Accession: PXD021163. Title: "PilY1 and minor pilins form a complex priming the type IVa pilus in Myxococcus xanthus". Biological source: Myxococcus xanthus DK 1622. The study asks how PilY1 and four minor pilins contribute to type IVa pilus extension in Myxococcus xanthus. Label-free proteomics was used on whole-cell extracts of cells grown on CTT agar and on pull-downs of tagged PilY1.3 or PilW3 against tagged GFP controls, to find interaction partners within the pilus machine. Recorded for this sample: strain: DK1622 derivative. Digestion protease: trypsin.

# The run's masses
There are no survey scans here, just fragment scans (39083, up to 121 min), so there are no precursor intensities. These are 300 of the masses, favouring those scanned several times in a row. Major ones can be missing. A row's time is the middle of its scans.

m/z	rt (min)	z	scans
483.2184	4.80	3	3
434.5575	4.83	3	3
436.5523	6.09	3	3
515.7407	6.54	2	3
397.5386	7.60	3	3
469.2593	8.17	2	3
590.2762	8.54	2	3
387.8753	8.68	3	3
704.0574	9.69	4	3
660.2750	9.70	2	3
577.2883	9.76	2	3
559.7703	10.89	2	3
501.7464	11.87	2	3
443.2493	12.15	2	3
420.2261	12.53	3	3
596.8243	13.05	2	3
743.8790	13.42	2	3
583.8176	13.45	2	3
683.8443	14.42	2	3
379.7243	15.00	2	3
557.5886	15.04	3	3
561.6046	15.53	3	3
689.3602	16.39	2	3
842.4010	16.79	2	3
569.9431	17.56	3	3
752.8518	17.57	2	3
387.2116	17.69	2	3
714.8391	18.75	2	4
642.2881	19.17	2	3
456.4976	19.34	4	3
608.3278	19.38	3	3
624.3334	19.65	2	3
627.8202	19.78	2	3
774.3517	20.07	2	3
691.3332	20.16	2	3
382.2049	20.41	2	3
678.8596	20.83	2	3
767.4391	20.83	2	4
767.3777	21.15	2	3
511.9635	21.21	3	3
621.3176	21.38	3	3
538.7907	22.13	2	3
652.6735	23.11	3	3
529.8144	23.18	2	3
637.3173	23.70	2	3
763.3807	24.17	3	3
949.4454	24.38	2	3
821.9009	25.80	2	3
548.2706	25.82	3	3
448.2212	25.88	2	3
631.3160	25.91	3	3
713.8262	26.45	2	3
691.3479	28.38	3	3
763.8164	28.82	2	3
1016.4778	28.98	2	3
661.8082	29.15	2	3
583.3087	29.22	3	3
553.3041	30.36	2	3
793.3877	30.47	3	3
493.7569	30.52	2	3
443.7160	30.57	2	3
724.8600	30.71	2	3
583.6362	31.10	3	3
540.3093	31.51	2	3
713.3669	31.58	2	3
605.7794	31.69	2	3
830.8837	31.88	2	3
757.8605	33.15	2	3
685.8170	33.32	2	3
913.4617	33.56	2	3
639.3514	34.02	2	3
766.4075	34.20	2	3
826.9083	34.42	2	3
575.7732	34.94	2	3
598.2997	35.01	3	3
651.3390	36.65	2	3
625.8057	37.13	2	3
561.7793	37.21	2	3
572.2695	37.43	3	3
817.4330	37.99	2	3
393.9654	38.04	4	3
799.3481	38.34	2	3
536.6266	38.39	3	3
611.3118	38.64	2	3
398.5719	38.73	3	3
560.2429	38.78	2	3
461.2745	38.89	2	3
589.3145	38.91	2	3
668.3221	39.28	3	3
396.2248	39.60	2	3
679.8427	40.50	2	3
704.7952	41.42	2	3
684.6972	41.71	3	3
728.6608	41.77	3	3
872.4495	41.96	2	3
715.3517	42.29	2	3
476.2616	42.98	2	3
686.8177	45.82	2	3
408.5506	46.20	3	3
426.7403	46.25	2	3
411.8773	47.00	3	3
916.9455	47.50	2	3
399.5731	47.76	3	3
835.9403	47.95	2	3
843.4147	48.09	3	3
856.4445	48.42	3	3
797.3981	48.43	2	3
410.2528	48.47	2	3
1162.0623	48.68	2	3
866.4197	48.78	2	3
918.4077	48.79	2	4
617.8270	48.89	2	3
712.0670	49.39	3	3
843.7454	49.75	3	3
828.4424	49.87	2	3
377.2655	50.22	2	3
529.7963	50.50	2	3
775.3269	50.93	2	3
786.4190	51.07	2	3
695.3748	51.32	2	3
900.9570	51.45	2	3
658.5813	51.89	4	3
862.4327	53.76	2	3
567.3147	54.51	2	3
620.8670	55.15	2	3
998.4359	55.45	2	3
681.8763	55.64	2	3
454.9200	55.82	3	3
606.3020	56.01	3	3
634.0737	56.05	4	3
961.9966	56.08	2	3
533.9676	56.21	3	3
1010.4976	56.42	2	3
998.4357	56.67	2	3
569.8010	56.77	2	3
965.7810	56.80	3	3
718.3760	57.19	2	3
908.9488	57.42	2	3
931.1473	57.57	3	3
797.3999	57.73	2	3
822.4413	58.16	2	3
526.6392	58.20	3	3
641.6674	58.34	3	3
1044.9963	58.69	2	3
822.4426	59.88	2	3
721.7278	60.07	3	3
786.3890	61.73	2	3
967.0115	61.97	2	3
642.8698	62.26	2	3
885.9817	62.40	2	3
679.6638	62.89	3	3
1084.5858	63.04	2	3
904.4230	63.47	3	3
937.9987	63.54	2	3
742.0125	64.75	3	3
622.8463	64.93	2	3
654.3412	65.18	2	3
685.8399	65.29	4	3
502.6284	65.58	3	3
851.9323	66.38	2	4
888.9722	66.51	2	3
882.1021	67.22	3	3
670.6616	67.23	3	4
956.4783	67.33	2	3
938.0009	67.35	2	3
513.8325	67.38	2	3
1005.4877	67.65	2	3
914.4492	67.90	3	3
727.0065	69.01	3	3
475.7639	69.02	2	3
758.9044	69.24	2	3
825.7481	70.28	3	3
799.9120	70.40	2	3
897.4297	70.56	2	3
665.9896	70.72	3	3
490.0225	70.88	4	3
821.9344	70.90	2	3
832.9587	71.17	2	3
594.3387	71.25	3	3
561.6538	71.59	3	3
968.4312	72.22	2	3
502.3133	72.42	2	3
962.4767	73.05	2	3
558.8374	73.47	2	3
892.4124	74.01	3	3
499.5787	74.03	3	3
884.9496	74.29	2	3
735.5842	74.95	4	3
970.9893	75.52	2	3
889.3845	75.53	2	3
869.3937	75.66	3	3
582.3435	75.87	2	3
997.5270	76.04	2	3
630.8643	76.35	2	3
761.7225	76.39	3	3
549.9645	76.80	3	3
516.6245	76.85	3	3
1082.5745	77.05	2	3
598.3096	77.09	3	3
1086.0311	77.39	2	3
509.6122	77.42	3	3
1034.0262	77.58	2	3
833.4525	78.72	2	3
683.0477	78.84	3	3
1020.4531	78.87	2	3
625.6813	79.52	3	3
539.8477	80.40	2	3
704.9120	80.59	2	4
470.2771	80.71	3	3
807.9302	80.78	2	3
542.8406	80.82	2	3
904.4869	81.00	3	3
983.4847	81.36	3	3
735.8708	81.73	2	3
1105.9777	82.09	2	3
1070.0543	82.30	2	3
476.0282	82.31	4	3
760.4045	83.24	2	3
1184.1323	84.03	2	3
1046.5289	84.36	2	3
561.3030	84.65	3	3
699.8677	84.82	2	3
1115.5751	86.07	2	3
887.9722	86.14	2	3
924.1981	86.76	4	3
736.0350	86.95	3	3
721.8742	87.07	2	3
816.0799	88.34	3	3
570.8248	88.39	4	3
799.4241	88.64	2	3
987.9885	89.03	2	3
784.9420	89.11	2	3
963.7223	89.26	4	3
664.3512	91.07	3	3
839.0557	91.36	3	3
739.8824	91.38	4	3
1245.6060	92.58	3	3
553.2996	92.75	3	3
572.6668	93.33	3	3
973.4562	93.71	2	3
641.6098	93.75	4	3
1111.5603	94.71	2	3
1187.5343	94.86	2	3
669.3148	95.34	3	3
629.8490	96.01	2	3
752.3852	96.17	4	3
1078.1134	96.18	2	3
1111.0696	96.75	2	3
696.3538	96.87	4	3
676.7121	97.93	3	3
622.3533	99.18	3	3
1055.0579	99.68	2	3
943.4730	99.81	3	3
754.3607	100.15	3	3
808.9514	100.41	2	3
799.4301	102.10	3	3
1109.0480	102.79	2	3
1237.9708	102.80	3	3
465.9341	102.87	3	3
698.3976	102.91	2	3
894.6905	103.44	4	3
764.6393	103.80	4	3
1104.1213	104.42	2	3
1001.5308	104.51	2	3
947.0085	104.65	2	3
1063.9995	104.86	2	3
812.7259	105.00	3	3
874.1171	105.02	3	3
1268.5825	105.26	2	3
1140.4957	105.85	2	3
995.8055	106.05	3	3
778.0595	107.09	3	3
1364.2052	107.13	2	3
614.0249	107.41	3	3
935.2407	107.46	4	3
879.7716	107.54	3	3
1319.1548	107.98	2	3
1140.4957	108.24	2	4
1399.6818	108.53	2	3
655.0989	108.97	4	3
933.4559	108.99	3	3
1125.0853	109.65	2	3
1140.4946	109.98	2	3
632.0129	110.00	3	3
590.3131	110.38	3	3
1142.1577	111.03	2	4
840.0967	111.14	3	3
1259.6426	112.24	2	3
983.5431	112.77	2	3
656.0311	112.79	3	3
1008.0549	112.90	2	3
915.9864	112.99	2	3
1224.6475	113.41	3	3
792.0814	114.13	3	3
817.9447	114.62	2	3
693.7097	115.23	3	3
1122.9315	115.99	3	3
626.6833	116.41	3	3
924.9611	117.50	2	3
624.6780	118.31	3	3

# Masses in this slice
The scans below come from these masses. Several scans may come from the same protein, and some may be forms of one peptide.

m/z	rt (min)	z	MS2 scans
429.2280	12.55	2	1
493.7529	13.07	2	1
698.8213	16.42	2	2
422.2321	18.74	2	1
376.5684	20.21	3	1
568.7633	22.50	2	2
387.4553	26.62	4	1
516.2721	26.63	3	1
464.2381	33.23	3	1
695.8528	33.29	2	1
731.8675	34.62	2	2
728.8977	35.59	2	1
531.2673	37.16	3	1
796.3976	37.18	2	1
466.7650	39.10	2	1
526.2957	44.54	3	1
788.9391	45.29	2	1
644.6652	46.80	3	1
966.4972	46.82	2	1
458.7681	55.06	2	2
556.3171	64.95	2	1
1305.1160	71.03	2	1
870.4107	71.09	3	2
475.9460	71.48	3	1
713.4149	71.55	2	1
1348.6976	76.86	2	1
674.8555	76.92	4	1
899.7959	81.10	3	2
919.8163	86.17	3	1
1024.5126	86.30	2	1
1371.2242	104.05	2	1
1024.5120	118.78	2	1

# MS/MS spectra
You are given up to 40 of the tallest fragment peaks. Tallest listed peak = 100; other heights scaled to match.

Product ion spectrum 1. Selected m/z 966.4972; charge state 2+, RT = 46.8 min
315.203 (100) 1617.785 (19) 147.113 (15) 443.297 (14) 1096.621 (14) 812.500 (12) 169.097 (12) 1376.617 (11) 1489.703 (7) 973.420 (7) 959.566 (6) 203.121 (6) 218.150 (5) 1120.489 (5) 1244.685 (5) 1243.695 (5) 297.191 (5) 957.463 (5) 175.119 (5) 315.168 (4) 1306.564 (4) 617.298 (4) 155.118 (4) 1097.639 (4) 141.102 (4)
Candidates: {"VMDNTQFHFGQALKPAK": 0.99}
Protein: Oxidase, FAD binding (MXAN_1676, Q1DBP5)
Identified fragments:
y1 147.11
y2 218.15
y3 315.20
y4 443.30
y8 812.50
y9 959.57
y10 1096.62
y11 1243.70
b8 973.42
b9 1120.49
b12 1376.62
b13 1489.70
b14 1617.79
y3-H2O 297.19
a2 203.12
internal PA-CO 141.10
internal PA 169.10

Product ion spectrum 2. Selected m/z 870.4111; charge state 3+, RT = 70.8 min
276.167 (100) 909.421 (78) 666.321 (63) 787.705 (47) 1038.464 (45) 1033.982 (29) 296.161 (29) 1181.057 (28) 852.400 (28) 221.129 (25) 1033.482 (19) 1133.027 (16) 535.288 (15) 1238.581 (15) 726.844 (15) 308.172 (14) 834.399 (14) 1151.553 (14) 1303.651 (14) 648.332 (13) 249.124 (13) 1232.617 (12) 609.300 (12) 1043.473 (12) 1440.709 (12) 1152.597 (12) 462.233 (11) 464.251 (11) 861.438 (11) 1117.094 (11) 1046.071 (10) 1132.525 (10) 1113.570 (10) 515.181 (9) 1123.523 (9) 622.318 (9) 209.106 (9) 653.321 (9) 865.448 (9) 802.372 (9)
Candidates: {"FTPPTPAASKDEESLEGWGFADTR": 0.99}
Protein: Oxidase, FAD binding (MXAN_1676, Q1DBP5)
Identified fragments:
y2 276.17
y4 462.23
y5 609.30
y6 666.32
y7 852.40
y8 909.42
y9 1038.46
y10 1151.55
y11 1238.58
y19 2+ 1033.48
y21 2+ 1132.53
y22 2+ 1181.06
y22 3+ 787.71
b2 249.12
y21-H2O 2+ 1123.52
a2 221.13
internal TPP 296.16
internal PPTPA 464.25
internal PPTPAA 535.29
y19 2+ isotope 1033.98
y21 2+ isotope 1133.03
Likely co-fragmented peptide: VAHAAAPDLLVLHAGVTQEDLDVTR (3+, m/z 871.13): b3 308.17, y11 1232.62, y12 1303.65, y13 1440.71

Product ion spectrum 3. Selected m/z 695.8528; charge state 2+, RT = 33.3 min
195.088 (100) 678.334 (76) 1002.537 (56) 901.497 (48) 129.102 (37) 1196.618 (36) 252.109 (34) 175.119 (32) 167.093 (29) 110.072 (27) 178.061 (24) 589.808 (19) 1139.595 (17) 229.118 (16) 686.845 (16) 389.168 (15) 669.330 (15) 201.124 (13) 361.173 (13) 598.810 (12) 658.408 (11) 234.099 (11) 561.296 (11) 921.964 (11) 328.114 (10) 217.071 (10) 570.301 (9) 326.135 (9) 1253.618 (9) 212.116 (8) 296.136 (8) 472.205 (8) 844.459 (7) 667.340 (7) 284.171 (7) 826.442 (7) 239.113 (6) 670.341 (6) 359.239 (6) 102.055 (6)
Candidates: {"GHGHTGGEIWAIR": 0.99}
Protein: Oxidase, FAD binding (MXAN_1676, Q1DBP5)
Identified fragments:
y1 175.12
y3 359.24
y5 658.41
y8 901.50
y9 1002.54
y10 1139.60
y10 2+ 570.30
y11 1196.62
y11 2+ 598.81
y12 2+ 667.34
b2 195.09
b3 252.11
b4 389.17
y10-H2O 2+ 561.30
y11-H2O 2+ 589.81
b3-H2O 234.10
b5-H2O 472.21
a2 167.09
a4 361.17
precursor-H2O 2+ 686.85
internal HT 239.11
internal GHT 296.14
immonium E 102.06
immonium H 110.07

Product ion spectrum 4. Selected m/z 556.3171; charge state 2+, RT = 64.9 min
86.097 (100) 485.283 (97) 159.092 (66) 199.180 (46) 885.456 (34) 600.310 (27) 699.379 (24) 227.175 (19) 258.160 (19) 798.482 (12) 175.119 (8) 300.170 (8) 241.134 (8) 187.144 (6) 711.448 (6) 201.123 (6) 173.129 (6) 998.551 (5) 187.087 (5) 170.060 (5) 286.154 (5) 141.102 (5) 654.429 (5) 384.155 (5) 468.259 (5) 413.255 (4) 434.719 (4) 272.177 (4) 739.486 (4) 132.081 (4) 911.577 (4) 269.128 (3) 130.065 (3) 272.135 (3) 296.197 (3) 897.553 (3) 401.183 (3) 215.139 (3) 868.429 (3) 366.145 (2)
Candidates: {"ILWVDPVNR": 0.99}
Protein: Oxidase, FAD binding (MXAN_1676, Q1DBP5)
Identified fragments:
y1 175.12
y4 485.28
y5 600.31
y6 699.38
y7 885.46
y8 998.55
b2 227.18
b3 413.26
y2-NH3 272.14
y4-NH3 468.26
y7-NH3 868.43
y7-NH3 2+ 434.72
a2 199.18
internal WV-CO 258.16
internal LW-CO 272.18
internal WV 286.15
internal LW 300.17
internal WVD 401.18
immonium L/I 86.10
immonium W 159.09

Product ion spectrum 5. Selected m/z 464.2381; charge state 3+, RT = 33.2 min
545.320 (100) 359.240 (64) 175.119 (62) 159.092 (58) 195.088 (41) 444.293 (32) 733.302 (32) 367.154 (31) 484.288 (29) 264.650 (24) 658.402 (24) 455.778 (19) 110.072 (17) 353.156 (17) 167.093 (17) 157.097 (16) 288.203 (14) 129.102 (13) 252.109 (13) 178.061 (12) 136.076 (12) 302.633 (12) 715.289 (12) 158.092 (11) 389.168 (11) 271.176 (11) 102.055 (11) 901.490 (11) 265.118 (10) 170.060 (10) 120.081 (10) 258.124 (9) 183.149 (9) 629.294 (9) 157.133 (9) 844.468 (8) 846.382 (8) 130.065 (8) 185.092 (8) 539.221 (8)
The same neutral mass as scan 3, at another charge and at about the same time. Recurring here: scan 3's b2, b3, b4, y1, y3, y5 and y8.
Candidates: {"GHGHTGGEIWAIR": 0.99}
Protein: Oxidase, FAD binding (MXAN_1676, Q1DBP5)
Identified fragments:
y1 175.12
y2 288.20
y3 359.24
y4 545.32
y5 658.40
y7 844.47
y8 901.49
b2 195.09
b3 252.11
b4 389.17
b7 2+ 302.63
b8 733.30
b8 2+ 367.15
b9 846.38
y1-NH3 158.09
y2-NH3 271.18
y4-NH3 2+ 264.65
b6-H2O 2+ 265.12
b8-H2O 715.29
a2 167.09
internal WA 258.12
internal GHTG 353.16
immonium E 102.06
immonium H 110.07
immonium W 159.09

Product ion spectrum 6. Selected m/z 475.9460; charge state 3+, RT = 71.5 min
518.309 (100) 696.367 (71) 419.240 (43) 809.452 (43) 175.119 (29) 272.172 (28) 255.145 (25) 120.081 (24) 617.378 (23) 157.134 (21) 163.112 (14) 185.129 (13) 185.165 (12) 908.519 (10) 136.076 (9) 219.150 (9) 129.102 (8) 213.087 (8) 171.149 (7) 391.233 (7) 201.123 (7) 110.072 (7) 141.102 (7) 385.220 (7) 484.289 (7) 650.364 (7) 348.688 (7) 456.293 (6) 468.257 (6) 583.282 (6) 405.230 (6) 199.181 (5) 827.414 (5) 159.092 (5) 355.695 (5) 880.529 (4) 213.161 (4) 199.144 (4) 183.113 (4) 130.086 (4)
Candidates: {"LDRVPDLVVFPR": 0.99}
Protein: Oxidase, FAD binding (MXAN_1676, Q1DBP5)
Identified fragments:
y1 175.12
y2 272.17
y3 419.24
y4 518.31
y5 617.38
b3 385.22
b4 484.29
b6 696.37
b6 2+ 348.69
b7 809.45
b7 2+ 405.23
b8 908.52
y2-NH3 255.15
a2 201.12
a4 456.29
a8 880.53
internal VV-CO 171.15
internal LV-CO 185.17
internal VV 199.14
internal PD 213.09
internal LV 213.16
internal DRVP 468.26
immonium F 120.08

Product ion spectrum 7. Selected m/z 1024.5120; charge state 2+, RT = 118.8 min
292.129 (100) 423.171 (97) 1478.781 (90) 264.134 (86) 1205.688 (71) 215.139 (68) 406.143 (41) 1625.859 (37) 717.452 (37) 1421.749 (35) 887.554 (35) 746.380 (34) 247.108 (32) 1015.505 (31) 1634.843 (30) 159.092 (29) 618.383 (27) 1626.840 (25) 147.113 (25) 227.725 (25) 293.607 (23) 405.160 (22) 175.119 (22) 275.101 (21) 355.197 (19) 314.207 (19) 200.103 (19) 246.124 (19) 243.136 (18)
Candidates: {"QYMFGSEGNFGIVTTAVVK": 0.99}
Protein: Oxidase, FAD binding (MXAN_1676, Q1DBP5)
Identified fragments:
y1 147.11
y6 618.38
y7 717.45
y9 887.55
y12 1205.69
y15 1478.78
y16 1625.86
b2 292.13
b3 423.17
b2-NH3 275.10
b3-H2O 405.16
b3-NH3 406.14
a2 264.13
precursor-H2O 2+ 1015.51
internal IVT 314.21

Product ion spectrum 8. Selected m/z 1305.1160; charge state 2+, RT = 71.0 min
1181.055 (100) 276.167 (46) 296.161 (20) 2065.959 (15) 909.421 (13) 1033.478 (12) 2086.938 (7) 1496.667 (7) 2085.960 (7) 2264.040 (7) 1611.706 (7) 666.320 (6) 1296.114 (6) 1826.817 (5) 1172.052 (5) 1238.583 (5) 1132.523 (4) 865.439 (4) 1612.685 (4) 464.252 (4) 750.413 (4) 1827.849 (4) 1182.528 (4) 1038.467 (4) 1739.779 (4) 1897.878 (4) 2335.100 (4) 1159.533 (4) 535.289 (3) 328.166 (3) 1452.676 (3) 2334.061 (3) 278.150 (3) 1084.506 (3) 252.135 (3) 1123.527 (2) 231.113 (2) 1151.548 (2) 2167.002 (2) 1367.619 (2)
Same neutral mass as scan 2, at another charge and at about the same time. The peaks in common include that scan's y6, y8, y9, y10, y11, y19 2+, y21 2+ and y22 2+.
Candidates: {"FTPPTPAASKDEESLEGWGFADTR": 0.99}
Protein: Oxidase, FAD binding (MXAN_1676, Q1DBP5)
Identified fragments:
y2 276.17
y6 666.32
y8 909.42
y9 1038.47
y10 1151.55
y11 1238.58
y12 1367.62
y13 1496.67
y14 1611.71
y15 1739.78
y16 1826.82
y17 1897.88
y19 2065.96
y19 2+ 1033.48
y20 2167.00
y21 2264.04
y21 2+ 1132.52
y22 2+ 1181.06
b22 2334.06
y21-H2O 2+ 1123.53
y22-H2O 2+ 1172.05
b2-H2O 231.11
b3-H2O 328.17
precursor-H2O 2+ 1296.11
internal TPP-H2O 278.15
internal TPP 296.16
internal PPTPA 464.25
internal PPTPAA 535.29

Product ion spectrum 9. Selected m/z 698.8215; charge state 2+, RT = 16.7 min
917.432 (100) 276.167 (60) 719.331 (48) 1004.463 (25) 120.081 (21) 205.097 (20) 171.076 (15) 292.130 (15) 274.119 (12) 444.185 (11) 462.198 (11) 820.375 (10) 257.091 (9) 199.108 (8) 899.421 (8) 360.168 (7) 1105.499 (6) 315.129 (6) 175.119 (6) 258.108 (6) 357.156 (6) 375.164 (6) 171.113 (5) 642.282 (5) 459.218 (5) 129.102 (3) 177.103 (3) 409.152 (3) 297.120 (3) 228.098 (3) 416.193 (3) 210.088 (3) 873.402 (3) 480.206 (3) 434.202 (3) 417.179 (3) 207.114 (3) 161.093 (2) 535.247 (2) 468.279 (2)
Candidates: {"FGSTSPTPSSGDTR": 0.99}
Protein: Oxidase, FAD binding (MXAN_1676, Q1DBP5)
Identified fragments:
y1 175.12
y2 276.17
y5 535.25
y7 719.33
y7 2+ 360.17
y8 820.38
y9 917.43
y9 2+ 459.22
y10 1004.46
y11 1105.50
b2 205.10
b3 292.13
b5 480.21
y9-H2O 899.42
b3-H2O 274.12
b4-H2O 375.16
b5-H2O 462.20
a2 177.10
internal PT-CO 171.11
internal PT 199.11
immonium F 120.08

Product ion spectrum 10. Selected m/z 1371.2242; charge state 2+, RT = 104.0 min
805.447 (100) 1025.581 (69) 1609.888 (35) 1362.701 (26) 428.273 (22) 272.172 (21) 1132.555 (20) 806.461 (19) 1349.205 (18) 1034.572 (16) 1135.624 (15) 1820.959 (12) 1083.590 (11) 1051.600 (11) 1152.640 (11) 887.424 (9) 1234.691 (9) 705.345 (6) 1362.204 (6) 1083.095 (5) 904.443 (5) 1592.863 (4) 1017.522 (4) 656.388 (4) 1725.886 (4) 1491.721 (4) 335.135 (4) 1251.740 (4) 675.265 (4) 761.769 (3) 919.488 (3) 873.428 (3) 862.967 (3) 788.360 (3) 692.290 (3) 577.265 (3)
Candidates: {"YGNIEDLVLDMQVVTPQGIVERPR": 0.99}
Protein: Oxidase, FAD binding (MXAN_1676, Q1DBP5)
Identified fragments:
y2 272.17
y3 428.27
y5 656.39
y9 1051.60
y10 1152.64
y14 1609.89
y14 2+ 805.45
y15 2+ 862.97
y18 2+ 1025.58
y19 2+ 1083.10
b3 335.14
b5 577.27
b6 692.29
b8 904.44
b9 1017.52
b10 1132.56
y9-NH3 1034.57
y10-NH3 1135.62
y11-NH3 1234.69
y14-NH3 1592.86
y16-NH3 1820.96
b6-NH3 675.27
b8-NH3 887.42
precursor-H2O 2+ 1362.20
precursor-NH3 2+ 1362.70
y19 2+ isotope 1083.59

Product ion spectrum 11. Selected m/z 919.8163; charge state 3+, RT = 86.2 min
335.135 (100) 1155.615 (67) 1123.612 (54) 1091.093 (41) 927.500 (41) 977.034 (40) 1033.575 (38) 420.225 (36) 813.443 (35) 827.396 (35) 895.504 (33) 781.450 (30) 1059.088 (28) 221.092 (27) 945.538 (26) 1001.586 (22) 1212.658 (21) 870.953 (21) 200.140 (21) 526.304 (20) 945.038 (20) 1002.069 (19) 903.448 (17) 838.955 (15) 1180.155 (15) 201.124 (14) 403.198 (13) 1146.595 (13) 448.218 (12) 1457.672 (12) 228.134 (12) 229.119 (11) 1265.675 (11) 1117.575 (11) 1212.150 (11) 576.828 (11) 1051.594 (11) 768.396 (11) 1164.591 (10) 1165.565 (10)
Relative to scan 10, the neutral mass is about 15.99 Da heavier. Shared peaks include scan 10's b3 and y9. Moved by the same mass, divided by the ion's charge: scan 10's y14 2+ to 813.44, y15 2+ to 870.95, y18 2+ to 1033.58, y19 2+ to 1091.09.
Candidates: {"YGNIEDLVLDM(+15.99)QVVTPQGIVERPR": 0.90}
Protein: Oxidase, FAD binding (MXAN_1676, Q1DBP5)
Identified fragments:
y9 1051.59
y9 2+ 526.30
y10 2+ 576.83
y14 2+ 813.44
y15 2+ 870.95
y16 2+ 927.50
y17 2+ 977.03
y18 2+ 1033.58
y19 2+ 1091.09
y20 2+ 1155.62
y21 2+ 1212.15
b2 221.09
b3 335.14
b4 448.22
y14-CH4SO 2+ 781.45
y15-CH4SO 2+ 838.96
y16-CH4SO 2+ 895.50
y17-CH4SO 2+ 945.04
y19-CH4SO 2+ 1059.09
y20-CH4SO 2+ 1123.61
y20-H2O 2+ 1146.60
y21-CH4SO 2+ 1180.16
a4 420.23
internal NI-CO 200.14
internal VT 201.12
internal NI 228.13
internal DL 229.12
y17-CH4SO 2+ isotope 945.54
y21 2+ isotope 1212.66

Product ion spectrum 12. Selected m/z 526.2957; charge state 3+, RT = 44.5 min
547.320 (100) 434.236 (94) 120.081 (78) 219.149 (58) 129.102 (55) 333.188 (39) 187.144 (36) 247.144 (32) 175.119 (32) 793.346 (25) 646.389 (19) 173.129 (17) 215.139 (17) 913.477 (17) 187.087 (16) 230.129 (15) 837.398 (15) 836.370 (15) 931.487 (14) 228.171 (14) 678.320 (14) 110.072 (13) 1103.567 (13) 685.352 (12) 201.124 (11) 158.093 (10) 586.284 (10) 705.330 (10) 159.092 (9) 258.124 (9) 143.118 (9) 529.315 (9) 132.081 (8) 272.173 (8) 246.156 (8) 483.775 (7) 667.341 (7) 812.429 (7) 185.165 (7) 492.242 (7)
Candidates: {"FVVKPDGSTVLTGTR": 0.99}
Protein: Oxidase, FAD binding (MXAN_1676, Q1DBP5)
Identified fragments:
y1 175.12
y3 333.19
y4 434.24
y5 547.32
y6 646.39
y11 1103.57
b2 247.14
b9 931.49
y1-NH3 158.09
y5-H2O 529.32
b8-H2O 812.43
b9-H2O 913.48
a2 219.15
internal TV-CO 173.13
internal LT-CO 187.14
internal TV 201.12
internal LT 215.14
internal VK 228.17
immonium F 120.08

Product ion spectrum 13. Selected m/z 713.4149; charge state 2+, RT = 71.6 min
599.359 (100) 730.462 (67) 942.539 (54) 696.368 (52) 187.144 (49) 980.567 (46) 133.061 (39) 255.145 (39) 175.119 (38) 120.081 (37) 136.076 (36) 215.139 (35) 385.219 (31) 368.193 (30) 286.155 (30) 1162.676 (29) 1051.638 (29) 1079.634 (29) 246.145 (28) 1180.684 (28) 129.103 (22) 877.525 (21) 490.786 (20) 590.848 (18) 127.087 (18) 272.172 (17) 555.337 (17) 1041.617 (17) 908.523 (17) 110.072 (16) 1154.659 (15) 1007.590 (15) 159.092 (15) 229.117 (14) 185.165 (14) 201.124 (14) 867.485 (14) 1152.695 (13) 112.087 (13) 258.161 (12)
The same neutral mass as scan 6, at another charge and at about the same time. Recurring here: that scan's b3, b6, b8, y1 and y2.
Candidates: {"LDRVPDLVVFPR": 0.99}
Protein: Oxidase, FAD binding (MXAN_1676, Q1DBP5)
Identified fragments:
y1 175.12
y2 272.17
y6 730.46
y8 942.54
y9 1041.62
y10 2+ 599.36
b2 229.12
b3 385.22
b6 696.37
b8 908.52
b9 1007.59
b10 1154.66
y2-NH3 255.15
y10-NH3 1180.68
y10-NH3 2+ 590.85
b3-NH3 368.19
a2 201.12
immonium R-NH3 112.09
immonium F 120.08

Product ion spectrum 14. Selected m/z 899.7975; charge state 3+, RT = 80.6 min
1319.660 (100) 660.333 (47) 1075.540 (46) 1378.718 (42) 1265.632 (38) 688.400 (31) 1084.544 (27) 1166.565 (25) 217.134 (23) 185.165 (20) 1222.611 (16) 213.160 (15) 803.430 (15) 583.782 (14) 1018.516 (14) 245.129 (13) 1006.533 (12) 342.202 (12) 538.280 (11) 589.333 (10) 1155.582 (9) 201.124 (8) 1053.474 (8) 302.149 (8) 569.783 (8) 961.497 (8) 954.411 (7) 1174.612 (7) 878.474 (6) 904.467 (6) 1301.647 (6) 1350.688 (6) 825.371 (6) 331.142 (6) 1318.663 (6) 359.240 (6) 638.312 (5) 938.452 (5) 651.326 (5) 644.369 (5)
Candidates: {"LVEVATQHGAC(+57.02)VIPFGGGTN(+0.98)VTEALR": 0.99}
Protein: Oxidase, FAD binding (MXAN_1676, Q1DBP5)
Identified fragments:
y3 359.24
y5 589.33
y6 688.40
y7 803.43
y8 904.47
y9 961.50
y10 1018.52
y11 1075.54
y12 1222.61
y13 1319.66
y13 2+ 660.33
b2 213.16
b3 342.20
b8 878.47
b10 1006.53
b11 1166.57
b11 2+ 583.78
b12 1265.63
b13 1378.72
y13-H2O 1301.65
y13-H2O 2+ 651.33
a2 185.17
internal VT 201.12
internal PF-CO 217.13
internal PF 245.13
internal PFG 302.15
internal AC(+57.02)V 331.14

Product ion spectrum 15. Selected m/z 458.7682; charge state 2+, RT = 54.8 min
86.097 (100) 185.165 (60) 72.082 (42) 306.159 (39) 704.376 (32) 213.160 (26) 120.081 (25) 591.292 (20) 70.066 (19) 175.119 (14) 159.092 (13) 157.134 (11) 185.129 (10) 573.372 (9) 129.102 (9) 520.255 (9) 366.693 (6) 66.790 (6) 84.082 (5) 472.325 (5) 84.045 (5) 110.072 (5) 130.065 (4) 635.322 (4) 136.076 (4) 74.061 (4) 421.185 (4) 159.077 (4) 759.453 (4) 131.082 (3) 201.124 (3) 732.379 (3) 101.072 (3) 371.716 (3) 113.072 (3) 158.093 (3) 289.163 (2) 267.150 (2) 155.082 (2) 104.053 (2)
Candidates: {"LVIAVDMR": 0.99}
Protein: Oxidase, FAD binding (MXAN_1676, Q1DBP5)
Identified fragments:
y1 175.12
y2 306.16
y3 421.19
y4 520.26
y5 591.29
y6 704.38
b2 213.16
y1-NH3 158.09
a2 185.17
internal IA-CO 157.13
internal IA 185.13
immonium V 72.08
immonium L/I 86.10
immonium M 104.05

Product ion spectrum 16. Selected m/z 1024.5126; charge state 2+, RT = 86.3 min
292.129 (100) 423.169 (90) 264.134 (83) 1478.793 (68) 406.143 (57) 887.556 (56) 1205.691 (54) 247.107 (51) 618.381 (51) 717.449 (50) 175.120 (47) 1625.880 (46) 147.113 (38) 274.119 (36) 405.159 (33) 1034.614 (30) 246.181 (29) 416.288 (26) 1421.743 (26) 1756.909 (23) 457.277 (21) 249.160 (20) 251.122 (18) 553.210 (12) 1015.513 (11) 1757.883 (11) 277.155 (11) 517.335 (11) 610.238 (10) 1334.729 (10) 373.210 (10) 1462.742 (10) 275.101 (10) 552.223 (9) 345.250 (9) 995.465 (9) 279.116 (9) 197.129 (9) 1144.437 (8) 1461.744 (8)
Same precursor as scan 7, but 32 min earlier. Recurring here: scan 7's b2, b3, y1, y6, y7, y9, y12 and y15.
Candidates: {"QYMFGSEGNFGIVTTAVVK": 0.99}
Protein: Oxidase, FAD binding (MXAN_1676, Q1DBP5)
Identified fragments:
y1 147.11
y2 246.18
y3 345.25
y4 416.29
y5 517.34
y6 618.38
y7 717.45
y9 887.56
y10 1034.61
y12 1205.69
y13 1334.73
y15 1478.79
y17 1756.91
b2 292.13
b3 423.17
y15-NH3 1461.74
b2-H2O 274.12
b2-NH3 275.10
b3-H2O 405.16
b3-NH3 406.14
b4-H2O 552.22
b4-NH3 553.21
b5-NH3 610.24
b10-NH3 1144.44
a2 264.13
precursor-H2O 2+ 1015.51
internal MF-CO 251.12
internal MF 279.12
internal VTTA 373.21
y15-NH3 isotope 1462.74

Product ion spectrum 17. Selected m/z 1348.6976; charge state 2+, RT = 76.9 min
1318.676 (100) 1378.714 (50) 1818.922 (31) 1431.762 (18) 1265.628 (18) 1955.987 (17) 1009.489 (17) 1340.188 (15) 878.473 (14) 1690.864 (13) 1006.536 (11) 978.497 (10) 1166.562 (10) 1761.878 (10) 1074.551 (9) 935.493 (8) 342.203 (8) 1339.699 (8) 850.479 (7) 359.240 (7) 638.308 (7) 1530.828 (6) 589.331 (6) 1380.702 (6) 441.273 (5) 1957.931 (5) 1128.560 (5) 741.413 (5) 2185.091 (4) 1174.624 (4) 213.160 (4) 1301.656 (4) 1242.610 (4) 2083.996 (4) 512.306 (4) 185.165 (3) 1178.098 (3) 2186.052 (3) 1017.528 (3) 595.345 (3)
Compared with scan 14, this peptide measures about 0.99 Da lighter. Shared peaks include that scan's b3, b8, b10, b11, b12, b13, y3 and y5. Moved by the same mass: that scan's y10 to 1017.53, y11 to 1074.55, y13 to 1318.68.
Candidates: {"LVEVATQHGAC(+57.02)VIPFGGGTNVTEALR": 0.99}
Protein: Oxidase, FAD binding (MXAN_1676, Q1DBP5)
Identified fragments:
y3 359.24
y5 589.33
y10 1017.53
y11 1074.55
y13 1318.68
y14 1431.76
y15 1530.83
y16 1690.86
y17 1761.88
y18 1818.92
y19 1955.99
y19 2+ 978.50
y21 2185.09
y22 2+ 1128.56
y23 2+ 1178.10
y24 2+ 1242.61
b2 213.16
b3 342.20
b4 441.27
b5 512.31
b7 741.41
b8 878.47
b9 935.49
b10 1006.54
b11 1166.56
b12 1265.63
b13 1378.71
y13-NH3 1301.66
b6-H2O 595.35
a2 185.17
a8 850.48
precursor-H2O 2+ 1339.70
precursor-NH3 2+ 1340.19

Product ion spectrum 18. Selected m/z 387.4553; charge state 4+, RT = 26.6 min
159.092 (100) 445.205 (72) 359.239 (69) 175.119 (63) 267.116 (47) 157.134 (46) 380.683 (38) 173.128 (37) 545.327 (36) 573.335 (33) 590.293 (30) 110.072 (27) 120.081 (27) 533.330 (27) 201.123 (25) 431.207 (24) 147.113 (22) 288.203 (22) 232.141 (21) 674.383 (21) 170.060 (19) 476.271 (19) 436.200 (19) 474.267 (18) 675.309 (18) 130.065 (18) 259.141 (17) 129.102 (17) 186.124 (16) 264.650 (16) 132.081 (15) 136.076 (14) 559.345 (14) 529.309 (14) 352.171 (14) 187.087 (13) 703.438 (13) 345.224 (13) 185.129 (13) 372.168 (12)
Relative to scan 5, this peptide measures about 156.10 Da heavier. The peaks in common include scan 5's y1, y2 and y3. Moved by the same mass, divided by the ion's charge: that scan's b7 2+ to 380.68 (b8 2+ here), b8 2+ to 445.21 (b9 2+ here).
Candidates: {"RGHGHTGGEIWAIR": 0.99}
Protein: Oxidase, FAD binding (MXAN_1676, Q1DBP5)
Identified fragments:
y1 175.12
y2 288.20
y3 359.24
b7 2+ 352.17
b8 2+ 380.68
b9 2+ 445.21
y4-NH3 2+ 264.65
y11-NH3 2+ 590.29
b8-NH3 2+ 372.17
b9-H2O 2+ 436.20
internal AI-CO 157.13
internal AI 185.13
immonium H 110.07
immonium W 159.09

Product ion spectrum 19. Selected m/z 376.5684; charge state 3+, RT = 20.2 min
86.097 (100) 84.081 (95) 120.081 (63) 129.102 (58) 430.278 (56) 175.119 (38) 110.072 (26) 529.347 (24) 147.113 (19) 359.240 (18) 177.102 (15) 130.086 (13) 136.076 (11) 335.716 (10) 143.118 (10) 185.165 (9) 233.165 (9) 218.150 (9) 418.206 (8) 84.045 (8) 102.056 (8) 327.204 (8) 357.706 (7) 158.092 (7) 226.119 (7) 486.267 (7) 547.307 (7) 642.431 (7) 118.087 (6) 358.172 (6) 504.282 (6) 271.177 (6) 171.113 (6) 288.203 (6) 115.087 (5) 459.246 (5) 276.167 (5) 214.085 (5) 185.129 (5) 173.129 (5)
Candidates: {"KNDKLVAALR": 0.99}
Protein: Oxidase, FAD binding (MXAN_1676, Q1DBP5)
Identified fragments:
y1 175.12
y2 288.20
y3 359.24
y4 430.28
y5 529.35
y6 642.43
b3 358.17
b4 486.27
y1-NH3 158.09
y2-NH3 271.18
b2-NH3 226.12
immonium K-NH3 84.08
immonium L/I 86.10

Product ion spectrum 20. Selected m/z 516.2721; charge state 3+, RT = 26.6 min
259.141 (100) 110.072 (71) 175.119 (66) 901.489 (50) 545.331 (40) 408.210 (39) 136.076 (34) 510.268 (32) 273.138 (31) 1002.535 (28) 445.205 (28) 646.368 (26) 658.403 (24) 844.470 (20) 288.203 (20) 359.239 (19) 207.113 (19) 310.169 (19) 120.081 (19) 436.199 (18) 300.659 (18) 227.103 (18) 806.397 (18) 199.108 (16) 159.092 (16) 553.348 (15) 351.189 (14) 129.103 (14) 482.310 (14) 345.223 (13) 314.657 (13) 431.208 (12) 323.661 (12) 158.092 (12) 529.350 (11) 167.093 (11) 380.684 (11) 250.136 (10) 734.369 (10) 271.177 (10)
The same neutral mass as scan 18, at another charge and at about the same time. Recurring here: scan 18's b8 2+, b9 2+, y1, y2 and y3.
Candidates: {"RGHGHTGGEIWAIR": 0.99}
Protein: Oxidase, FAD binding (MXAN_1676, Q1DBP5)
Identified fragments:
y1 175.12
y2 288.20
y3 359.24
y5 658.40
y7 844.47
y8 901.49
y9 1002.54
b3 351.19
b4 408.21
b5 2+ 273.14
b6 2+ 323.66
b8 2+ 380.68
b9 2+ 445.21
y1-NH3 158.09
y2-NH3 271.18
b3-H2O 2+ 167.09
b6-H2O 2+ 314.66
b9-H2O 2+ 436.20
precursor-H2O 3+ 510.27
immonium H 110.07
immonium W 159.09

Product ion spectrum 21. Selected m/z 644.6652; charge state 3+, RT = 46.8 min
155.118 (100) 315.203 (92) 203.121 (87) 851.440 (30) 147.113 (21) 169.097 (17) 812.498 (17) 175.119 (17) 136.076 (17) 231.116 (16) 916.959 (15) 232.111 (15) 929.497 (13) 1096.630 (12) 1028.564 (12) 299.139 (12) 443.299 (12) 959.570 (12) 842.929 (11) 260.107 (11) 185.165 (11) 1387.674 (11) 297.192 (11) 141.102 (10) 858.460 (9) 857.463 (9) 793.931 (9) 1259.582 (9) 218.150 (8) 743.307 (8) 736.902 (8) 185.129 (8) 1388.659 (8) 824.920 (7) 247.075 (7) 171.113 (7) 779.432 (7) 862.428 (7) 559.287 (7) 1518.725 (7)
The same neutral mass as scan 1, at another charge and at about the same time. Recurring here: that scan's y1, y2, y3, y4, y8, y9 and y10.
Candidates: {"VMDNTQFHFGQALKPAK": 0.99}
Protein: Oxidase, FAD binding (MXAN_1676, Q1DBP5)
Identified fragments:
y1 147.11
y2 218.15
y3 315.20
y4 443.30
y8 812.50
y9 959.57
y10 1096.63
y13 2+ 736.90
y14 2+ 793.93
y15 2+ 851.44
y16 2+ 916.96
b2 231.12
y3-H2O 297.19
y15-NH3 2+ 842.93
a2 203.12
internal PA-CO 141.10
internal PA 169.10
internal AL 185.13
internal MD 247.08

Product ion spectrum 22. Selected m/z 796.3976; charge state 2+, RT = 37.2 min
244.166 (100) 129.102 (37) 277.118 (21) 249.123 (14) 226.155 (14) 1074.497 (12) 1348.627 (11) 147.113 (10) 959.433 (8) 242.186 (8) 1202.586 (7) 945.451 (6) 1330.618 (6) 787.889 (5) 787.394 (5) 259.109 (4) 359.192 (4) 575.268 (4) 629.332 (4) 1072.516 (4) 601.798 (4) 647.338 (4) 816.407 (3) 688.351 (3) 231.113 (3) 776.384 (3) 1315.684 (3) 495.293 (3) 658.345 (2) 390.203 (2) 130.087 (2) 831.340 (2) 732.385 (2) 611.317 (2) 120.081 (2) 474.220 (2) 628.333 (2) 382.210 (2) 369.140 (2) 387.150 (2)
Candidates: {"EFLKEEQLTDDPK": 0.99}
Protein: Oxidase, FAD binding (MXAN_1676, Q1DBP5)
Identified fragments:
y1 147.11
y2 244.17
y3 359.19
y4 474.22
y5 575.27
y6 688.35
y7 816.41
y8 945.45
y9 1074.50
y10 1202.59
y10 2+ 601.80
y11 1315.68
y11 2+ 658.35
b2 277.12
b3 390.20
b5 647.34
b6 776.38
b11 1348.63
y1-H2O 129.10
y1-NH3 130.09
y2-H2O 226.16
b2-H2O 259.11
b5-H2O 629.33
b11-H2O 1330.62
a2 249.12
precursor-H2O 2+ 787.39
precursor-NH3 2+ 787.89
internal LK 242.19
internal EEQ-H2O 369.14
internal EEQ 387.15
immonium F 120.08

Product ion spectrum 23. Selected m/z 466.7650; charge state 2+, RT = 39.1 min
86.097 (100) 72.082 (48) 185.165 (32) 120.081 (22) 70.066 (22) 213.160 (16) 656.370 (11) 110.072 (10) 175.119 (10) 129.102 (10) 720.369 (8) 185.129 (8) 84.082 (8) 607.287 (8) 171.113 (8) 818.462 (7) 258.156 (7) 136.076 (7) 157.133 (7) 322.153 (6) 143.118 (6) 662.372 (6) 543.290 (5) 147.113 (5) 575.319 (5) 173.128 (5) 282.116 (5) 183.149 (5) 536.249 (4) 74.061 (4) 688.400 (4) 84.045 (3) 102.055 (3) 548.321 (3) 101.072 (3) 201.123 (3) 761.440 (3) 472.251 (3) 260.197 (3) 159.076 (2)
Relative to scan 15, the neutral mass is about 15.99 Da heavier. Recurring here: scan 15's b2 and y1. Moved by the same mass: scan 15's y2 to 322.15, y4 to 536.25, y5 to 607.29, y6 to 720.37.
Candidates: {"LVIAVDM(+15.99)R": 0.99}
Protein: Oxidase, FAD binding (MXAN_1676, Q1DBP5)
Identified fragments:
y1 175.12
y2 322.15
y4 536.25
y5 607.29
y6 720.37
b2 213.16
y2-CH4SO 258.16
y4-CH4SO 472.25
y5-CH4SO 543.29
y6-CH4SO 656.37
a2 185.17
internal AV-CO 143.12
internal IA-CO 157.13
internal AV 171.11
internal IA 185.13
immonium V 72.08
immonium L/I 86.10

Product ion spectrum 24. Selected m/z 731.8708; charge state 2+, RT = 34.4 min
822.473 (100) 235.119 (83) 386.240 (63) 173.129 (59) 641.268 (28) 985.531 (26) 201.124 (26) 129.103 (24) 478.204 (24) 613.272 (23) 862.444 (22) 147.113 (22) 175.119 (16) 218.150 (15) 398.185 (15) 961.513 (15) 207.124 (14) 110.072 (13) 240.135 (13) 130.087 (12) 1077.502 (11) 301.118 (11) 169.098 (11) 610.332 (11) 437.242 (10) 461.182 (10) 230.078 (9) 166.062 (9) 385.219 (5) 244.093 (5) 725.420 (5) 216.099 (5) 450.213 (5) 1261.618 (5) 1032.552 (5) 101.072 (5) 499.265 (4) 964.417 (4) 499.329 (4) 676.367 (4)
Candidates: {"NEPHYPPEIPAAK": 0.99}
Protein: Oxidase, FAD binding (MXAN_1676, Q1DBP5)
Identified fragments:
y1 147.11
y2 218.15
y4 386.24
y5 499.33
y7 725.42
y8 822.47
y9 985.53
y11 2+ 610.33
b2 244.09
b4 478.20
b5 641.27
b8 964.42
b9 1077.50
y1-H2O 129.10
y1-NH3 130.09
y2-NH3 201.12
b4-NH3 461.18
a2 216.10
a4 450.21
a5 613.27
internal PA 169.10
internal PH-CO 207.12
internal PH 235.12
internal PAA 240.14
internal PHY 398.19
internal PPEI 437.24
immonium H 110.07

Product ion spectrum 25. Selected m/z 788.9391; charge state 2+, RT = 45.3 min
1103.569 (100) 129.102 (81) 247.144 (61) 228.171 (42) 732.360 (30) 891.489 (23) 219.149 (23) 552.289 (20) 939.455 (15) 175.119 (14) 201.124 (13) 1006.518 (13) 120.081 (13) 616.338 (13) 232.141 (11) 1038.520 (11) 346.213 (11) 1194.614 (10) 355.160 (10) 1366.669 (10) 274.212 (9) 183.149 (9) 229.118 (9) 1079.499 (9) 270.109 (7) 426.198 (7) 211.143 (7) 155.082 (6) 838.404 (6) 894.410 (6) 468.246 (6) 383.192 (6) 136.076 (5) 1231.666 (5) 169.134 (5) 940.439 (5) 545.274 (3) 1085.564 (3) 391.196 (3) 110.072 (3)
The same neutral mass as scan 12, in a different charge state. The peaks in common include scan 12's b2, y1 and y11.
Candidates: {"FVVKPDGSTVLTGTR": 0.90}
Protein: Oxidase, FAD binding (MXAN_1676, Q1DBP5)
Identified fragments:
y1 175.12
y9 891.49
y10 1006.52
y11 1103.57
y11 2+ 552.29
y12 1231.67
y12 2+ 616.34
b2 247.14
b3 346.21
y11-H2O 1085.56
a2 219.15
internal TV 201.12
internal VK 228.17
internal PDG 270.11
immonium F 120.08
Likely co-fragmented peptide: IPGDGVVTGYGTVEGR (2+, m/z 788.90): b2 211.14, y2 232.14, b4 383.19, y8 838.40, y9 939.46, y10 1038.52, y12 1194.61, y14 1366.67

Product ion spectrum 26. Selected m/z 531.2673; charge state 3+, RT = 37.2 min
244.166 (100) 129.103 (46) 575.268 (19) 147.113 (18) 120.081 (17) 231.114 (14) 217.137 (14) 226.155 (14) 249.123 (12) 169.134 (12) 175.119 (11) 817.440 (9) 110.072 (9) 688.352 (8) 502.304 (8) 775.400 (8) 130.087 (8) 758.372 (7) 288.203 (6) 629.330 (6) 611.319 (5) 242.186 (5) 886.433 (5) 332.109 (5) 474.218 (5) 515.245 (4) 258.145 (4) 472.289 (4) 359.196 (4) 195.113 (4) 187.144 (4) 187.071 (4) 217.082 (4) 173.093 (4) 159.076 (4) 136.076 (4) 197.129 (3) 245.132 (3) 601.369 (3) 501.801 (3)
The same neutral mass as scan 22, in a different charge state and at about the same time. Recurring here: that scan's y1, y2, y3, y4, y5 and y6.
Candidates: {"EFLKEEQLTDDPK": 0.99}
Protein: Oxidase, FAD binding (MXAN_1676, Q1DBP5)
Identified fragments:
y1 147.11
y2 244.17
y3 359.20
y4 474.22
y5 575.27
y6 688.35
y1-H2O 129.10
y1-NH3 130.09
y2-H2O 226.16
b5-H2O 629.33
b6-H2O 758.37
b7-H2O 886.43
a2 249.12
internal TD 217.08
internal LK 242.19
internal KE 258.15
internal TDD 332.11
internal KEEQ 515.25
immonium F 120.08

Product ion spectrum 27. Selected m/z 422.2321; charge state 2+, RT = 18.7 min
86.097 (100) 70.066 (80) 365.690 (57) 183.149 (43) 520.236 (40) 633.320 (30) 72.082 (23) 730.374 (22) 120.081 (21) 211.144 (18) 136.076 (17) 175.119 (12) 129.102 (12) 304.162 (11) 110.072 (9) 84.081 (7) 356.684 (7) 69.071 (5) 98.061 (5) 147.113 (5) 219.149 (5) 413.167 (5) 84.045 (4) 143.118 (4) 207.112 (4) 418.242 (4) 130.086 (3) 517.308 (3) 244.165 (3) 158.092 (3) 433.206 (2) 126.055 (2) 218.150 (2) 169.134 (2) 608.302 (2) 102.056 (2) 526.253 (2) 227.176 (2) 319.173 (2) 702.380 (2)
Candidates: {"IPLSEER": 0.99}
Protein: Oxidase, FAD binding (MXAN_1676, Q1DBP5)
Identified fragments:
y1 175.12
y2 304.16
y3 433.21
y4 520.24
y5 633.32
y6 730.37
y6 2+ 365.69
b2 211.14
y1-NH3 158.09
y6-H2O 2+ 356.68
a2 183.15
immonium P 70.07
immonium E-H2O 84.05
immonium L/I 86.10
immonium E 102.06

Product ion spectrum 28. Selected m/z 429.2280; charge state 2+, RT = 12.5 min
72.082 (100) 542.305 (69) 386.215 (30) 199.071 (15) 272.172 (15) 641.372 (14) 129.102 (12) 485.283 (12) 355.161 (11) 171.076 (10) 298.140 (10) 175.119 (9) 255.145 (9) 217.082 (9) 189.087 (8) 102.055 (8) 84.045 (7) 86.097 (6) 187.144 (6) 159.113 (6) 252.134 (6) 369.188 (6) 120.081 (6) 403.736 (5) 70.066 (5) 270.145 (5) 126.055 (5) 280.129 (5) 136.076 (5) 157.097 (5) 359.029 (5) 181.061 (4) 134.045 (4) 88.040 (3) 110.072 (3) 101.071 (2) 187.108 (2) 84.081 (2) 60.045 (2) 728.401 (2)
Candidates: {"ESVGVNPR": 0.99}
Protein: Oxidase, FAD binding (MXAN_1676, Q1DBP5)
Identified fragments:
y1 175.12
y2 272.17
y3 386.22
y4 485.28
y5 542.31
y6 641.37
y7 728.40
b2 217.08
y2-NH3 255.15
y3-NH3 369.19
b2-H2O 199.07
b3-H2O 298.14
b4-H2O 355.16
a1 102.06
a2 189.09
internal VG-CO 129.10
internal VG 157.10
internal SV-CO 159.11
internal SV 187.11
immonium S 60.05
immonium P 70.07
immonium V 72.08
immonium E-H2O 84.05

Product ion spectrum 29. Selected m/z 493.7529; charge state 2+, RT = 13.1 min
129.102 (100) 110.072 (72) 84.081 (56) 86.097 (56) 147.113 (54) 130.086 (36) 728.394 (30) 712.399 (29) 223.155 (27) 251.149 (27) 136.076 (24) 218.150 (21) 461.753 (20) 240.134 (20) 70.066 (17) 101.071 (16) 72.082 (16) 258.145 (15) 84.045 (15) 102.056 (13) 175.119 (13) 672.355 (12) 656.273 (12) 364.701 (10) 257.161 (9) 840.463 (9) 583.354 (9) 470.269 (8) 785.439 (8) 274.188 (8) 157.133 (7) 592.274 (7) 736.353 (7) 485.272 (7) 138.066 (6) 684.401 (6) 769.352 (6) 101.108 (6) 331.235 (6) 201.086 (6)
Candidates: {"HLM(+15.99)EELAK": 0.99}
Protein: Oxidase, FAD binding (MXAN_1676, Q1DBP5)
Identified fragments:
y1 147.11
y2 218.15
y3 331.24
y6 736.35
b2 251.15
b5 656.27
b6 769.35
y1-H2O 129.10
y1-NH3 130.09
y6-CH4SO 672.36
y7-CH4SO 785.44
b5-CH4SO 592.27
a2 223.16
precursor-CH4SO 2+ 461.75
immonium E-H2O 84.05
immonium K-NH3 84.08
immonium L/I 86.10
immonium K 101.11
immonium E 102.06
immonium H 110.07
Likely co-fragmented peptide: LRAELEQK (2+, m/z 493.79): b4 470.27, b5 583.35, b6 712.40, b7 840.46

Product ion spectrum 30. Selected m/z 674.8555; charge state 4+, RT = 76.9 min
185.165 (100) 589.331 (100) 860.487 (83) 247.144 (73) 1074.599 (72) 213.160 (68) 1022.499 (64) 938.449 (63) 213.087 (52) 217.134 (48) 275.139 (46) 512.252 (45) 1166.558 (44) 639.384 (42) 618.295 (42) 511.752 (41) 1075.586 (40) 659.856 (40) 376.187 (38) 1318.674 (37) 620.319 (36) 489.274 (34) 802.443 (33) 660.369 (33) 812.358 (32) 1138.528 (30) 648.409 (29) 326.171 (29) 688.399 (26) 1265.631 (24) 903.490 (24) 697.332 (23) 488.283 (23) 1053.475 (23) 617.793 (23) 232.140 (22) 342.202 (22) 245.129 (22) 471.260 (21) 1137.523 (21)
Same neutral mass as scan 17, at another charge and at about the same time. Recurring here: that scan's b2, b3, b11, b12, y5 and y13.
Candidates: {"LVEVATQHGAC(+57.02)VIPFGGGTNVTEALR": 0.90}
Protein: Oxidase, FAD binding (MXAN_1676, Q1DBP5)
Identified fragments:
y4 488.28
y5 589.33
y6 688.40
y7 802.44
y8 903.49
y13 1318.67
b2 213.16
b3 342.20
b11 1166.56
b12 1265.63
y4-NH3 471.26
a2 185.17

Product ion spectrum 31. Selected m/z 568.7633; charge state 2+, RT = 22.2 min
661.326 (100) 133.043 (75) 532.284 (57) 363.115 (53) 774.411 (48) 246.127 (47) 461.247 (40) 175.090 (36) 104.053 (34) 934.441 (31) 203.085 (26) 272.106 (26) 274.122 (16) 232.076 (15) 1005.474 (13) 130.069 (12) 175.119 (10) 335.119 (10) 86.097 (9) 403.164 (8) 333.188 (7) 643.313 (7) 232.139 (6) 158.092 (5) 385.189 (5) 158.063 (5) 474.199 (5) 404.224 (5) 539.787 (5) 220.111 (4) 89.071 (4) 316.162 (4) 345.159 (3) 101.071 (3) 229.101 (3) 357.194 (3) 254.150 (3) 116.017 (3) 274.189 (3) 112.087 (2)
Candidates: {"MAC(+57.02)IEAGATGR": 0.99}
Protein: Oxidase, FAD binding (MXAN_1676, Q1DBP5)
Identified fragments:
y1 175.12
y2 232.14
y3 333.19
y4 404.22
y5 461.25
y6 532.28
y7 661.33
y8 774.41
y9 934.44
y10 1005.47
b2 203.09
b3 363.12
y1-NH3 158.09
y3-NH3 316.16
y7-H2O 643.31
a2 175.09
a3 335.12
internal AC(+57.02) 232.08
internal C(+57.02)I-CO 246.13
internal C(+57.02)I 274.12
internal AC(+57.02)I 345.16
internal C(+57.02)IE 403.16
internal AC(+57.02)IE 474.20
immonium L/I 86.10
immonium M 104.05
immonium R-NH3 112.09
immonium C(cam) 133.04

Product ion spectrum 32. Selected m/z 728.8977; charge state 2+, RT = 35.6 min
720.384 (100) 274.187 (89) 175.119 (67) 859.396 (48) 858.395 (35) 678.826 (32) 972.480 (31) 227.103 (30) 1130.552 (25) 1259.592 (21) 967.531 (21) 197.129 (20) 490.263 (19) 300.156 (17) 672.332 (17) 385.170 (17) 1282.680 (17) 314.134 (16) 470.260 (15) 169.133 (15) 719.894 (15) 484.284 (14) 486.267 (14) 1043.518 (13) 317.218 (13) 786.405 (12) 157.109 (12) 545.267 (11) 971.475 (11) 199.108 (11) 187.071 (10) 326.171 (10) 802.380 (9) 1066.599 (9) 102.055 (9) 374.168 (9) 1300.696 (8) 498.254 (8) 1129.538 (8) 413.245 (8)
Candidates: {"RLGNVALNEVSER": 0.90}
Protein: Oxidase, FAD binding (MXAN_1676, Q1DBP5)
Identified fragments:
y1 175.12
y4 490.26
y12 1300.70
b9 967.53
b10 1066.60
b12 1282.68
y1-H2O 157.11
y3-NH3 374.17
precursor-H2O 2+ 719.89
precursor-NH3 2+ 720.38
immonium E 102.06
Likely co-fragmented peptide: VPESALGEGEPDVR (2+, m/z 727.86): b2 197.13, y2 274.19, b3 326.17, y4 486.27, y6 672.33, y8 858.40, y9 971.48

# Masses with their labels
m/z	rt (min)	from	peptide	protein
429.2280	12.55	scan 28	ESVGVNPR	Oxidase, FAD binding (Q1DBP5)
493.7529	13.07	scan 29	HLM(+15.99)EELAK	Oxidase, FAD binding (Q1DBP5)
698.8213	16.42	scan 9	FGSTSPTPSSGDTR	Oxidase, FAD binding (Q1DBP5)
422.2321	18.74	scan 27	IPLSEER	Oxidase, FAD binding (Q1DBP5)
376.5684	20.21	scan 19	KNDKLVAALR	Oxidase, FAD binding (Q1DBP5)
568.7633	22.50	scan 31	MAC(+57.02)IEAGATGR	Oxidase, FAD binding (Q1DBP5)
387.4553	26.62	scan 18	RGHGHTGGEIWAIR	Oxidase, FAD binding (Q1DBP5)
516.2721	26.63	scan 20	RGHGHTGGEIWAIR	Oxidase, FAD binding (Q1DBP5)
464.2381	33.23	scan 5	GHGHTGGEIWAIR	Oxidase, FAD binding (Q1DBP5)
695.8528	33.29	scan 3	GHGHTGGEIWAIR	Oxidase, FAD binding (Q1DBP5)
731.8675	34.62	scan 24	NEPHYPPEIPAAK	Oxidase, FAD binding (Q1DBP5)
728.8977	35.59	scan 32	RLGNVALNEVSER	Oxidase, FAD binding (Q1DBP5)
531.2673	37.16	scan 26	EFLKEEQLTDDPK	Oxidase, FAD binding (Q1DBP5)
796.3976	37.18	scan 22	EFLKEEQLTDDPK	Oxidase, FAD binding (Q1DBP5)
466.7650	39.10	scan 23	LVIAVDM(+15.99)R	Oxidase, FAD binding (Q1DBP5)
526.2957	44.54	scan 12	FVVKPDGSTVLTGTR	Oxidase, FAD binding (Q1DBP5)
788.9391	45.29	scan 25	FVVKPDGSTVLTGTR	Oxidase, FAD binding (Q1DBP5)
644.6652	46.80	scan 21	VMDNTQFHFGQALKPAK	Oxidase, FAD binding (Q1DBP5)
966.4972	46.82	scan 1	VMDNTQFHFGQALKPAK	Oxidase, FAD binding (Q1DBP5)
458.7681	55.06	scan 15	LVIAVDMR	Oxidase, FAD binding (Q1DBP5)
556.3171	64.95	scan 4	ILWVDPVNR	Oxidase, FAD binding (Q1DBP5)
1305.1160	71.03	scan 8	FTPPTPAASKDEESLEGWGFADTR	Oxidase, FAD binding (Q1DBP5)
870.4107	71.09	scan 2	FTPPTPAASKDEESLEGWGFADTR	Oxidase, FAD binding (Q1DBP5)
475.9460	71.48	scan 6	LDRVPDLVVFPR	Oxidase, FAD binding (Q1DBP5)
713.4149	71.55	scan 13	LDRVPDLVVFPR	Oxidase, FAD binding (Q1DBP5)
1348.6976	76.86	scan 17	LVEVATQHGAC(+57.02)VIPFGGGTNVTEALR	Oxidase, FAD binding (Q1DBP5)
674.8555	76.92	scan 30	LVEVATQHGAC(+57.02)VIPFGGGTNVTEALR	Oxidase, FAD binding (Q1DBP5)
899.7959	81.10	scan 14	LVEVATQHGAC(+57.02)VIPFGGGTN(+0.98)VTEALR	Oxidase, FAD binding (Q1DBP5)
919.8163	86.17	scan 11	YGNIEDLVLDM(+15.99)QVVTPQGIVERPR	Oxidase, FAD binding (Q1DBP5)
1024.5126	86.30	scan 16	QYMFGSEGNFGIVTTAVVK	Oxidase, FAD binding (Q1DBP5)
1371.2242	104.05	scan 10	YGNIEDLVLDMQVVTPQGIVERPR	Oxidase, FAD binding (Q1DBP5)
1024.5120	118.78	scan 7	QYMFGSEGNFGIVTTAVVK	Oxidase, FAD binding (Q1DBP5)

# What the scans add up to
- Scans 1, 2, 3, 4, 5, 6, 7, 8, 9, 10, 11, 12, 13, 14, 15, 16, 17, 18, 19, 20, 21, 22, 23, 24, 25, 26, 27, 28, 29, 30, 31 and 32: 20 peptides of Oxidase, FAD binding (MXAN_1676, Q1DBP5). These scans cover residues 10-75, 104-139, 144-157, 161-172, 180-220, 225-252, 285-308, 313-339 and 379-395 of its 631 residues.